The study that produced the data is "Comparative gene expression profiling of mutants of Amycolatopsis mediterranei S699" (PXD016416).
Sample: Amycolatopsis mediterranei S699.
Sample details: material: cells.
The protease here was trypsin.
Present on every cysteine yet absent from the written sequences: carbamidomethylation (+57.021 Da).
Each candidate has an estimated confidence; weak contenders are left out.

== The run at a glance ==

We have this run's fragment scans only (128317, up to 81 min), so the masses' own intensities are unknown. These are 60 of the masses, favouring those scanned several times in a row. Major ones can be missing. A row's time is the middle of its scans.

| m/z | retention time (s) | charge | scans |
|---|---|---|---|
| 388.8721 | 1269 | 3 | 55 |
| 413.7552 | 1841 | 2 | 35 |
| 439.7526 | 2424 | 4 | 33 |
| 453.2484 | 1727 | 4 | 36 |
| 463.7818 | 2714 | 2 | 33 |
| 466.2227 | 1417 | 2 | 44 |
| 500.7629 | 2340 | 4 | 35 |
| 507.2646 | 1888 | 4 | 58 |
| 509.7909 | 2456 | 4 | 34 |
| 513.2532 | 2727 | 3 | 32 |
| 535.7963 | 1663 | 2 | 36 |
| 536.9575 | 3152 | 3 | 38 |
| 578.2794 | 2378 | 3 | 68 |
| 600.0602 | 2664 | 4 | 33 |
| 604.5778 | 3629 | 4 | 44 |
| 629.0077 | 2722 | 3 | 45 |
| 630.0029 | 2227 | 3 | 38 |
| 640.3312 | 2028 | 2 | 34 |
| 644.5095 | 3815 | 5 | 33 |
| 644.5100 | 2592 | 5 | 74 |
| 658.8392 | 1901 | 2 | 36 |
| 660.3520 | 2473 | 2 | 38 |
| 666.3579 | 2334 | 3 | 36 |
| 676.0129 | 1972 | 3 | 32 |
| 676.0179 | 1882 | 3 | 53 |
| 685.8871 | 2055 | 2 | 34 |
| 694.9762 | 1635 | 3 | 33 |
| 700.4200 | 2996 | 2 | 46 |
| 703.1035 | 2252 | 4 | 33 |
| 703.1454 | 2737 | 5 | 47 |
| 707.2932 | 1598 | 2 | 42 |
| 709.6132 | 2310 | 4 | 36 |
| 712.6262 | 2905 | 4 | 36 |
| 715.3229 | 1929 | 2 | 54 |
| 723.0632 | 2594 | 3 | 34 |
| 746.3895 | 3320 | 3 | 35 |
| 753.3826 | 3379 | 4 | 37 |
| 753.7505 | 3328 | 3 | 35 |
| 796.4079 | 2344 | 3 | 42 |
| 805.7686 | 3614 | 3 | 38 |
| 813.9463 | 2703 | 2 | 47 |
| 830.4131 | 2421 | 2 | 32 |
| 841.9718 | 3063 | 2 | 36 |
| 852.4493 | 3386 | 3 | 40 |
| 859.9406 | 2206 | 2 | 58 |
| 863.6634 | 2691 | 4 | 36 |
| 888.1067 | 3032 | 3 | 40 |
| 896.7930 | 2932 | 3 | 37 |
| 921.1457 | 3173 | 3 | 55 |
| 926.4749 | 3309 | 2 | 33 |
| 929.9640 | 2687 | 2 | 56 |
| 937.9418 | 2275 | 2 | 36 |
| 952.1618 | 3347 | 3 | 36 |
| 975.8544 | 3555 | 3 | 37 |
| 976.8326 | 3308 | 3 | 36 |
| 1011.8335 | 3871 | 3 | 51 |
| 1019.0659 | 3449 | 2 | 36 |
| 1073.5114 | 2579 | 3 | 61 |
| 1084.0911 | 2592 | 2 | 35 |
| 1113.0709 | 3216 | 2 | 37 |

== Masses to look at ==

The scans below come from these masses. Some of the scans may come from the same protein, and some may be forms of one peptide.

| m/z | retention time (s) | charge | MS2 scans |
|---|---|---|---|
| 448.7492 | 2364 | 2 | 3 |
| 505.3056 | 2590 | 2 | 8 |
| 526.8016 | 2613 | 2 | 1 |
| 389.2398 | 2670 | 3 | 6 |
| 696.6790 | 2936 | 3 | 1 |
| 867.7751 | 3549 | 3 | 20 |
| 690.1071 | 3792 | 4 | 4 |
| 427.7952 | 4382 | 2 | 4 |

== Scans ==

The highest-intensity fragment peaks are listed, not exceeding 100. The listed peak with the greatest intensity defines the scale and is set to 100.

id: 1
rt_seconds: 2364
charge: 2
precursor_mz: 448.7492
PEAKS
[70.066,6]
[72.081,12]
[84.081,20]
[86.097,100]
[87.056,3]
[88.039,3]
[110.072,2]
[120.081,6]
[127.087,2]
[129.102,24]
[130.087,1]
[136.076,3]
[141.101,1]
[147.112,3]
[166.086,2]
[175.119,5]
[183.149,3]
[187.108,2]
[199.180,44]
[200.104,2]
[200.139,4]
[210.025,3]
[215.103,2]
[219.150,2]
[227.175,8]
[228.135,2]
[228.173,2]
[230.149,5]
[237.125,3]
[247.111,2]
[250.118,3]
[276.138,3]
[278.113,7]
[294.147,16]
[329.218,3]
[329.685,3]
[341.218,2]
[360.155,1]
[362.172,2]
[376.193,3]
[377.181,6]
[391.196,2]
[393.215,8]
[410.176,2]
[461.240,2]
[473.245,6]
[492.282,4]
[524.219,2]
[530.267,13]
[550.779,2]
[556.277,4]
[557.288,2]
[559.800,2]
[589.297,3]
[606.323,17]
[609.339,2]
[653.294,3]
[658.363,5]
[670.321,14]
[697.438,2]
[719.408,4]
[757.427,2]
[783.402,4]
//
Ion assignments: 86.097: immonium L/I | 199.180: a2 | 129.102: y1-H2O | 84.081: immonium K-NH3 | 606.323: y5-CH4SO | 294.147: y2 | 670.321: y5 | 72.081: immonium V | 227.175: b2 | 393.215: y3 | 278.113: internal-NY | 377.181: internal-NYV | 230.149: y2-CH4SO | 783.402: y6 | 719.408: y6-CH4SO | 556.277: y4 | 200.139: internal-LN-CO | 492.282: y4-CH4SO | 147.112: y1 | 250.118: internal-NY-CO | 376.193: y3-NH3 | 87.056: immonium N | 653.294: y5-NH3 | 136.076: immonium Y | 329.218: y3-CH4SO | 276.138: y2-H2O | 228.135: internal-LN | 391.196: internal-LNY | 341.218: b3 | 524.219: internal-NYVM[Oxidation] | 247.111: internal-VM[Oxidation] | 410.176: internal-YVM[Oxidation] | 130.087: y1-NH3
Best match: LLNYVM[Oxidation]K, probability 99%
Likely interfering peptide: KVDVFVKGPGSGR [z=3] - 175.119: y1 | 473.245: y5 | 530.267: y6 | 658.363: y7 | 757.427: y8

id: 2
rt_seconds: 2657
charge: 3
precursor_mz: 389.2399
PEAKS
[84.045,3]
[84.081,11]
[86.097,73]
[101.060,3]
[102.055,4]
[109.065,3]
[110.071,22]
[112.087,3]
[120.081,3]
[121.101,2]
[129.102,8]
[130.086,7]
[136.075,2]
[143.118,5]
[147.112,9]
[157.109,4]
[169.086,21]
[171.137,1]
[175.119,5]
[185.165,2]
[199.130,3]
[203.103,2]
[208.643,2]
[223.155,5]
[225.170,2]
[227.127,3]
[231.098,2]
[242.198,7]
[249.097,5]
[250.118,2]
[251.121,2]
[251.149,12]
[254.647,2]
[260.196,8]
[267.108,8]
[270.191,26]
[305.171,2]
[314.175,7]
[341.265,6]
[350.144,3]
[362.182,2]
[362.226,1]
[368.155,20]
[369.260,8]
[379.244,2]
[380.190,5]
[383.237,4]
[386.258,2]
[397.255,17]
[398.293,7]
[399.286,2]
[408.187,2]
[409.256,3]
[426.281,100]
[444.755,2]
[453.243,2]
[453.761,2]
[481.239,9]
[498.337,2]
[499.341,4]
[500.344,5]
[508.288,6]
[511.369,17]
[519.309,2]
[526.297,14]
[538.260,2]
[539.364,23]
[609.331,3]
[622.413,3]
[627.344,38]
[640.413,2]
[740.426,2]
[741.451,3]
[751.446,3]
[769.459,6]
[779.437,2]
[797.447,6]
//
Ion assignments: 426.281: b4 | 86.097: immonium L/I | 627.344: y5 | 270.191: b2 | 539.364: b5 | 110.071: immonium H | 368.155: internal-TEH | 397.255: y3 | 511.369: a5 | 526.297: y4 | 251.149: internal-HL | 84.081: immonium K-NH3 | 147.112: y1 | 481.239: internal-LTEH | 260.196: y2 | 369.260: b3 | 129.102: y1-H2O | 267.108: internal-EH | 130.086: y1-NH3 | 314.175: y5²⁺ | 242.198: a2 | 341.265: a3 | 508.288: y4-H2O | 769.459: b7 | 797.447: y7 | 380.190: internal-EHL | 249.097: internal-EH-H2O | 223.155: internal-HL-CO | 383.237: precursor-H2O³⁺ | 102.055: immonium E | 199.130: y3²⁺ | 350.144: internal-TEH-H2O | 409.256: b4-NH3 | 751.446: b7-H2O | 609.331: y5-H2O | 84.045: immonium E-H2O | 112.087: immonium R-NH3 | 740.426: y6 | 305.171: y5-H2O²⁺ | 203.103: internal-TE-CO | 444.755: b8-H2O²⁺ | 640.413: b6 | 254.647: y4-H2O²⁺ | 362.182: internal-EHL-H2O | 231.098: internal-TE | 453.761: b8²⁺ | 779.437: y7-H2O | 379.244: y3-H2O
Best match: RIVGLTEHLK, probability 99%

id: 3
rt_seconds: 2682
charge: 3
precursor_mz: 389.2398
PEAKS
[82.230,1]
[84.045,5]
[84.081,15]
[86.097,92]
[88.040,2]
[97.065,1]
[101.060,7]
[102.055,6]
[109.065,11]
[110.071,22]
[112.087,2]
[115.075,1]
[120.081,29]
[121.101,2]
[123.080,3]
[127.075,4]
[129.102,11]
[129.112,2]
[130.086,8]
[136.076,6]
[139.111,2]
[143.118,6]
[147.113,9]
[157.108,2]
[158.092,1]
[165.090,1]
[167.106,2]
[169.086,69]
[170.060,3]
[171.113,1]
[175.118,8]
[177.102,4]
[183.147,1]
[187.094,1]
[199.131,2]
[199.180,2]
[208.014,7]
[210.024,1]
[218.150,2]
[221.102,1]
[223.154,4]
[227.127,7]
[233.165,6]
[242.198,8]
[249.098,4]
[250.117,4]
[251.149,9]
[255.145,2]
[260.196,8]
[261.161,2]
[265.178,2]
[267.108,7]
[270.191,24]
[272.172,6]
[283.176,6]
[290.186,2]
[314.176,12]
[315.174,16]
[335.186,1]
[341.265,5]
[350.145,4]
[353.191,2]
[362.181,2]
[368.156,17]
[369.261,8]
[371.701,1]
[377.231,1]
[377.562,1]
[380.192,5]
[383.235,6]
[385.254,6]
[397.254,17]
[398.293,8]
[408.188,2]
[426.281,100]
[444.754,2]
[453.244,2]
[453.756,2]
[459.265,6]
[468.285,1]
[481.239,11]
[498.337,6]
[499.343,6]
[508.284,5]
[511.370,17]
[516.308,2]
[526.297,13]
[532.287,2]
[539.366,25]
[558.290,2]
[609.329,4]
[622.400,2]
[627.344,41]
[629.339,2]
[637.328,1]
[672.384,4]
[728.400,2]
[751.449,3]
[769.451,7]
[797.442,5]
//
The same precursor as scan 2 and at about the same time. The peaks in common include that scan's y1, y2, y3, y3²⁺, y4, y5, y5²⁺ and y7.
Ion assignments: 426.281: b4 | 86.097: immonium L/I | 627.344: y5 | 539.366: b5 | 270.191: b2 | 110.071: immonium H | 397.254: y3 | 511.370: a5 | 368.156: internal-TEH | 84.081: immonium K-NH3 | 526.297: y4 | 314.176: y5²⁺ | 129.102: y1-H2O | 481.239: internal-LTEH | 251.149: internal-HL | 147.113: y1 | 369.261: b3 | 260.196: y2 | 242.198: a2 | 130.086: y1-NH3 | 769.451: b7 | 267.108: internal-EH | 383.235: precursor-H2O³⁺ | 143.118: internal-GL-CO | 102.055: immonium E | 380.192: internal-EHL | 508.284: y4-H2O | 797.442: y7 | 341.265: a3 | 84.045: immonium E-H2O | 609.329: y5-H2O | 223.154: internal-HL-CO | 350.145: internal-TEH-H2O | 249.098: internal-EH-H2O | 751.449: b7-H2O | 112.087: immonium R-NH3 | 453.756: b8²⁺ | 622.400: b6-H2O | 444.754: b8-H2O²⁺ | 199.131: y3²⁺ | 362.181: internal-EHL-H2O | 129.112: a1 | 171.113: internal-GL
Best match: RIVGLTEHLK, probability 99%

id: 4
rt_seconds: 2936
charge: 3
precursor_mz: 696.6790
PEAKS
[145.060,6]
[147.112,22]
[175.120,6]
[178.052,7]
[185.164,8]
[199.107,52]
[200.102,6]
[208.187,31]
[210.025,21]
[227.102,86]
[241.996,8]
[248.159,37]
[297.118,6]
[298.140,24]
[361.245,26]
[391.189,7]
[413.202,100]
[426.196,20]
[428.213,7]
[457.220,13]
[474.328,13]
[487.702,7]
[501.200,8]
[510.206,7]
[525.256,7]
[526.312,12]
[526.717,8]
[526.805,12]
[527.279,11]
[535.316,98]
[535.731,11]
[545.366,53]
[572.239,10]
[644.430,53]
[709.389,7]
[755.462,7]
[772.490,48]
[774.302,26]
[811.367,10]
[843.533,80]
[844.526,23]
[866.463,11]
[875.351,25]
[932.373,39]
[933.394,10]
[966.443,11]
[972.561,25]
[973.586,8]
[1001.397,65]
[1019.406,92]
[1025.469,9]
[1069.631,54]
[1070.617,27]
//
Ion assignments: 535.316: y10²⁺ | 1019.406: b10 | 227.102: internal-PE | 843.533: y8 | 1001.397: b10-H2O | 1069.631: y10 | 545.366: y5 | 644.430: y6 | 199.107: internal-PE-CO | 772.490: y7 | 932.373: b9 | 248.159: y2 | 361.245: y3 | 774.302: b7 | 875.351: b8 | 972.561: y9 | 298.140: internal-PEA | 147.112: y1 | 426.196: internal-PEAQ | 474.328: y4 | 457.220: b4 | 526.805: y10-NH3²⁺ | 526.312: y10-H2O²⁺ | 572.239: b5 | 501.200: b10-H2O²⁺ | 428.213: internal-EAQV | 755.462: y7-NH3 | 510.206: b10²⁺ | 200.102: internal-AQ | 145.060: internal-GS
Best match: YGVHDSDTGSPEAQVALLTK, probability 99%

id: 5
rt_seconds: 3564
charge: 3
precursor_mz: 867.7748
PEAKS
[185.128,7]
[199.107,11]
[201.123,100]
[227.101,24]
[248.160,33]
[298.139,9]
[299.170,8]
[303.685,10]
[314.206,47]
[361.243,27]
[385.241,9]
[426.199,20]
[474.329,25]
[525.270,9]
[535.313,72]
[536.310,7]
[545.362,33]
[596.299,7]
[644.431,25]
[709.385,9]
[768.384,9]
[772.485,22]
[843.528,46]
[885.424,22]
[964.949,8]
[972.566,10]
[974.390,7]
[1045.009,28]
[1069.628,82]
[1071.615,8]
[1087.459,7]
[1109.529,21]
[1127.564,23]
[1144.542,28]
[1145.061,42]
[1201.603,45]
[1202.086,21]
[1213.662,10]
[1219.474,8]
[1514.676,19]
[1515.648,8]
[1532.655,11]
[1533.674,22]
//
Compared with scan 4, the neutral mass is about 513.29 Da heavier. Shared peaks include that scan's y4, y5, y6, y7, y8, y9, y10 and y10²⁺.
Ion assignments: 201.123: b2 | 1069.628: y10 | 535.313: y10²⁺ | 314.206: b3 | 843.528: y8 | 248.160: y2 | 545.362: y5 | 1144.542: y22²⁺ | 361.243: y3 | 644.431: y6 | 474.329: y4 | 227.101: internal-PE | 772.485: y7 | 426.199: internal-PEAQ | 1514.676: b15-H2O | 199.107: internal-PE-CO | 1213.662: y12 | 972.566: y9 | 385.241: b4 | 298.139: internal-PEA | 299.170: internal-AQV | 596.299: internal-PEAQVA | 185.128: internal-LA
Best match: SILAEYGVHDSDTGSPEAQVALLTK, probability 99%

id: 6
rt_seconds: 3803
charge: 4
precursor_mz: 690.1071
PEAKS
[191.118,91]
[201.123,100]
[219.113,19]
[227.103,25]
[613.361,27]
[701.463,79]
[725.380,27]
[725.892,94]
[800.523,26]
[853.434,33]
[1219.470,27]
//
Compared with scan 5, the neutral mass is about 156.10 Da heavier. The peaks in common include scan 5's b2. Moved by the same mass, divided by the ion's charge: that scan's y5 to 701.463 (y6 here), y6 to 800.523 (y7 here), y10²⁺ to 613.361 (y11²⁺ here).
Ion assignments: 201.123: b2 | 701.463: y6 | 613.361: y11²⁺ | 800.523: y7 | 227.103: internal-PE
Best match: SILAEYGVHDSDTGSPEAQVALLTKR, probability 60%; alternatively anything else, probability 40%

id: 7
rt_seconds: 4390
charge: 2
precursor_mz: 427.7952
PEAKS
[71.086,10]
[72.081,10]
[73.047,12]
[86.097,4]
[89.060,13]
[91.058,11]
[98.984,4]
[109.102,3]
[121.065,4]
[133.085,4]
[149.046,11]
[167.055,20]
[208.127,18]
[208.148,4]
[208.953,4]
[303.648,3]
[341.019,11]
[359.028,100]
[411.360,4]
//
Ion assignments: -
Best match: unknown

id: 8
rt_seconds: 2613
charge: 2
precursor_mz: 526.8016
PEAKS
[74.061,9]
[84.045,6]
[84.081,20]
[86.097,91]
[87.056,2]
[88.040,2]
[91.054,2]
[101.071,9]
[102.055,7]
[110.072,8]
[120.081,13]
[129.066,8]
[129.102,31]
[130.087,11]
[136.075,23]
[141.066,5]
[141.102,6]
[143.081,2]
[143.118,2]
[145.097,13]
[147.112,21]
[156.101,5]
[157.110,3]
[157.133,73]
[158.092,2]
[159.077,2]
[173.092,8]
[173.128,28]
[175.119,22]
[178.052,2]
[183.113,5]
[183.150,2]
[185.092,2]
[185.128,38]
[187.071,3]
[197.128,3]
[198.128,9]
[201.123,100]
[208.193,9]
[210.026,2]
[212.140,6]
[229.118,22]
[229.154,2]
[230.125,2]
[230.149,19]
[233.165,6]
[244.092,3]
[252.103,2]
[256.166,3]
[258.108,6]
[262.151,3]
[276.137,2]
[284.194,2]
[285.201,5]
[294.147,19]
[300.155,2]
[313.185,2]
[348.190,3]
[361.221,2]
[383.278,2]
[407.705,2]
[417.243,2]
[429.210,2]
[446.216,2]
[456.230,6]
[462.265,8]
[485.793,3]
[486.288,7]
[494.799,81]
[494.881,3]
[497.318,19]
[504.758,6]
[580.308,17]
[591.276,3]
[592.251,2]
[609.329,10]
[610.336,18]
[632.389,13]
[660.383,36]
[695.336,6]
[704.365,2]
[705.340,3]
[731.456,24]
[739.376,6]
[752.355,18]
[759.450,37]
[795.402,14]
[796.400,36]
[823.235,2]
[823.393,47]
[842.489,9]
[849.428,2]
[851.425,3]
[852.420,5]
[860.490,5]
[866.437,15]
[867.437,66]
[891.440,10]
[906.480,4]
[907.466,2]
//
Compared with scan 1, this peptide measures about 156.10 Da heavier. Recurring here: that scan's y1 and y2. Shifted by that mass: that scan's b2 to 383.278 (b3 here), b3 to 497.318 (b4 here).
Ion assignments: 86.097: immonium L/I | 494.799: precursor-CH4SO²⁺ | 759.450: b6 | 660.383: b5 | 129.102: y1-H2O | 731.456: a6 | 136.075: immonium Y | 147.112: y1 | 84.081: immonium K-NH3 | 294.147: y2 | 497.318: b4 | 230.149: y2-CH4SO | 632.389: a5 | 130.087: y1-NH3 | 842.489: b7-CH4SO | 906.480: b7 | 87.056: immonium N | 383.278: b3 | 276.137: y2-H2O
Best match: RLLNYVM[Oxidation]K, probability 99%
Likely interfering peptide: ALAGEFTVSR [z=2] - 175.119: y1 | 185.128: b2 | 256.166: b3 | 262.151: y2 | 313.185: b4 | 361.221: y3 | 462.265: y4 | 795.402: y7 | 866.437: y8

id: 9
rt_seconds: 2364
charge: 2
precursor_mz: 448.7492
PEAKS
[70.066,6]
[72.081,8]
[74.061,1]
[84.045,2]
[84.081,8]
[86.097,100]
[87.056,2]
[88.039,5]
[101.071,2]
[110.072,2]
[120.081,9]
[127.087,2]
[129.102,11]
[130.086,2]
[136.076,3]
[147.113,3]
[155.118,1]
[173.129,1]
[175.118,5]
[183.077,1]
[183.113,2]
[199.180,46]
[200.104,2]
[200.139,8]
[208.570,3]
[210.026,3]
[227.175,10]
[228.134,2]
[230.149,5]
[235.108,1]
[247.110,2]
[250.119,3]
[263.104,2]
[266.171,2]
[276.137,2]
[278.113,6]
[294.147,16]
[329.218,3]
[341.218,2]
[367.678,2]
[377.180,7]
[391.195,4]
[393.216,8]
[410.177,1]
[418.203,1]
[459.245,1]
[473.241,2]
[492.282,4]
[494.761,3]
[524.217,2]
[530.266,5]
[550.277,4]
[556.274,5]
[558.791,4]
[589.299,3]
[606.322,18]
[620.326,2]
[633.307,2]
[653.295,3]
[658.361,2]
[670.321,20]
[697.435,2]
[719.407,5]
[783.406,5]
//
The same precursor as scan 1 and at about the same time. Shared peaks include scan 1's b2, b3, y1, y2, y3, y4, y5 and y6.
Ion assignments: 86.097: immonium L/I | 199.180: a2 | 670.321: y5 | 606.322: y5-CH4SO | 294.147: y2 | 129.102: y1-H2O | 227.175: b2 | 72.081: immonium V | 84.081: immonium K-NH3 | 393.216: y3 | 200.139: internal-LN-CO | 377.180: internal-NYV | 278.113: internal-NY | 230.149: y2-CH4SO | 719.407: y6-CH4SO | 556.274: y4 | 783.406: y6 | 492.282: y4-CH4SO | 391.195: internal-LNY | 136.076: immonium Y | 147.113: y1 | 329.218: y3-CH4SO | 653.295: y5-NH3 | 250.119: internal-NY-CO | 228.134: internal-LN | 341.218: b3 | 247.110: internal-VM[Oxidation] | 87.056: immonium N | 130.086: y1-NH3 | 524.217: internal-NYVM[Oxidation] | 276.137: y2-H2O | 410.177: internal-YVM[Oxidation]
Best match: LLNYVM[Oxidation]K, probability 99%

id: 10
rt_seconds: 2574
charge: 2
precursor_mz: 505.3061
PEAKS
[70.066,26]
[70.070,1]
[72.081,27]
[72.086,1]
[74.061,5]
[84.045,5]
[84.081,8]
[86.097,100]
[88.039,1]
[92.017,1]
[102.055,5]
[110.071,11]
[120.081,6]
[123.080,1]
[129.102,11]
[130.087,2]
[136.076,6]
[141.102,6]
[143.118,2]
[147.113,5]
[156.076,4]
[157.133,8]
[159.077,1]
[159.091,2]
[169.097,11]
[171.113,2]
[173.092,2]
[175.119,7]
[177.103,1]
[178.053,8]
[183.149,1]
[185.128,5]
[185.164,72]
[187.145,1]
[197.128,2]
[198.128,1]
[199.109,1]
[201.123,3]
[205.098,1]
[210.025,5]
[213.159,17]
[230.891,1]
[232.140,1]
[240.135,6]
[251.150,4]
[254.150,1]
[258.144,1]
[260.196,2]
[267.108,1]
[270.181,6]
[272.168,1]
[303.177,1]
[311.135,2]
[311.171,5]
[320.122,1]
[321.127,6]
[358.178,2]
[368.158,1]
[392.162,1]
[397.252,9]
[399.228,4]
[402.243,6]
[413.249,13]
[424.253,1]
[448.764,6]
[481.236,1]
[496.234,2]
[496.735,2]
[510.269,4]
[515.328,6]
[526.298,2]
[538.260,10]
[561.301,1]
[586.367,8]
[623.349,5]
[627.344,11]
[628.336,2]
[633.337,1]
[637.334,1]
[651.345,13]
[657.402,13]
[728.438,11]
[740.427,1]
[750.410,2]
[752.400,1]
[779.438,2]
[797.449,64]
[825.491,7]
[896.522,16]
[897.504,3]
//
Against scan 3, the neutral mass is about 156.10 Da lighter. Shared peaks include that scan's y1, y2, y3, y4, y5 and y7. Shifted by that mass: that scan's b3 to 213.159 (b2 here), b4 to 270.181 (b3 here).
Ion assignments: 86.097: immonium L/I | 185.164: a2 | 797.449: y7 | 72.081: immonium V | 213.159: b2 | 896.522: y8 | 627.344: y5 | 129.102: y1-H2O | 110.071: immonium H | 397.252: y3 | 84.081: immonium K-NH3 | 448.764: y8²⁺ | 270.181: b3 | 147.113: y1 | 102.055: immonium E | 84.045: immonium E-H2O | 74.061: immonium T | 251.150: internal-HL | 399.228: y7²⁺ | 143.118: internal-GL-CO | 526.298: y4 | 779.438: y7-H2O | 130.087: y1-NH3 | 171.113: internal-GL | 750.410: b7 | 260.196: y2 | 368.158: internal-TEH | 481.236: internal-LTEH | 740.427: y6 | 267.108: internal-EH
Best match: IVGLTEHLK, probability 99%

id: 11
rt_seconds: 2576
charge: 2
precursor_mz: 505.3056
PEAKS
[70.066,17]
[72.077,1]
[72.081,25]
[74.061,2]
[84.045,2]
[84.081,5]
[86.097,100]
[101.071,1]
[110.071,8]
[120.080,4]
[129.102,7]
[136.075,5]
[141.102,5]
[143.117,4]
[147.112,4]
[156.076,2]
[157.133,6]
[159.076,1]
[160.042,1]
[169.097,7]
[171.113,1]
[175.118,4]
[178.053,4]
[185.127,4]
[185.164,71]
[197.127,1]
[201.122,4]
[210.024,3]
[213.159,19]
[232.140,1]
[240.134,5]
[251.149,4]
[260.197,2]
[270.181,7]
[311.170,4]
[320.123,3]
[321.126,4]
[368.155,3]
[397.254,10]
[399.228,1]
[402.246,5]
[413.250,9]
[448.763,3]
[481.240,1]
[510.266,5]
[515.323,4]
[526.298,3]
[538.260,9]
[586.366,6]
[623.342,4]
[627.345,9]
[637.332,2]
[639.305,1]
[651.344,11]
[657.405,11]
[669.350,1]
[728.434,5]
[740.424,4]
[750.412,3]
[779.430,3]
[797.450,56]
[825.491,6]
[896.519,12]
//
The same precursor as scan 10 and at about the same time. The peaks in common include scan 10's y3, y4, y5, y6, y7, y7²⁺, y8 and y8²⁺.
Ion assignments: 86.097: immonium L/I | 185.164: a2 | 797.450: y7 | 72.081: immonium V | 213.159: b2 | 896.519: y8 | 397.254: y3 | 627.345: y5 | 110.071: immonium H | 129.102: y1-H2O | 270.181: b3 | 84.081: immonium K-NH3 | 147.112: y1 | 740.424: y6 | 251.149: internal-HL | 143.117: internal-GL-CO | 448.763: y8²⁺ | 750.412: b7 | 368.155: internal-TEH | 526.298: y4 | 260.197: y2 | 74.061: immonium T | 84.045: immonium E-H2O | 171.113: internal-GL | 399.228: y7²⁺ | 481.240: internal-LTEH
Best match: IVGLTEHLK, probability 99%

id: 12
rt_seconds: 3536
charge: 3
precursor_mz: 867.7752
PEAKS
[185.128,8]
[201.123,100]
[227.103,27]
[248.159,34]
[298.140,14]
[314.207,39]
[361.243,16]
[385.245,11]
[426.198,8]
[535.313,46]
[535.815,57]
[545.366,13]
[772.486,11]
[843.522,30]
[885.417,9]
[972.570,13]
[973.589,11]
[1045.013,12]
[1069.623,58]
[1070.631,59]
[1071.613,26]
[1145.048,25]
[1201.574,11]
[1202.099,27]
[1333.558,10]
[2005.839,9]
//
Same precursor as scan 5 and at about the same time. The peaks in common include scan 5's y2, y3, y5, y7, y8, y9, y10 and y10²⁺.
Ion assignments: 201.123: b2 | 1070.631: y10 13C | 1069.623: y10 | 535.815: y10²⁺ 13C | 535.313: y10²⁺ | 314.207: b3 | 248.159: y2 | 843.522: y8 | 227.103: internal-PE | 361.243: y3 | 298.140: internal-PEA | 972.570: y9 | 545.366: y5 | 772.486: y7 | 385.245: b4 | 426.198: internal-PEAQ | 185.128: internal-LA
Best match: SILAEYGVHDSDTGSPEAQVALLTK, probability 90%

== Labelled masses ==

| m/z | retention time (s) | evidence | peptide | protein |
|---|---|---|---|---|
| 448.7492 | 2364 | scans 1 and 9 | LLNYVM[Oxidation]K | rpsO |
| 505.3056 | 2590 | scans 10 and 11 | IVGLTEHLK | rpsO |
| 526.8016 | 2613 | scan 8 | RLLNYVM[Oxidation]K | rpsO |
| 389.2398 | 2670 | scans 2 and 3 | RIVGLTEHLK | rpsO |
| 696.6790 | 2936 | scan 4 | YGVHDSDTGSPEAQVALLTK | rpsO |
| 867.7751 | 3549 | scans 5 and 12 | SILAEYGVHDSDTGSPEAQVALLTK | rpsO |
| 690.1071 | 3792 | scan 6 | SILAEYGVHDSDTGSPEAQVALLTKR (uncertain) | rpsO, if the peptide is right |
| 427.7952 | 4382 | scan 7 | unlabelled | - |

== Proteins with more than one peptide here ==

- Scans 1, 2, 3, 4, 5, 8, 9, 10, 11 and 12: 6 peptides of Small ribosomal subunit protein uS15 (rpsO, A0A9R0UBK1). These scans cover residues 10-44 and 65-72 of its 89 residues. Scan 6 may belong here too.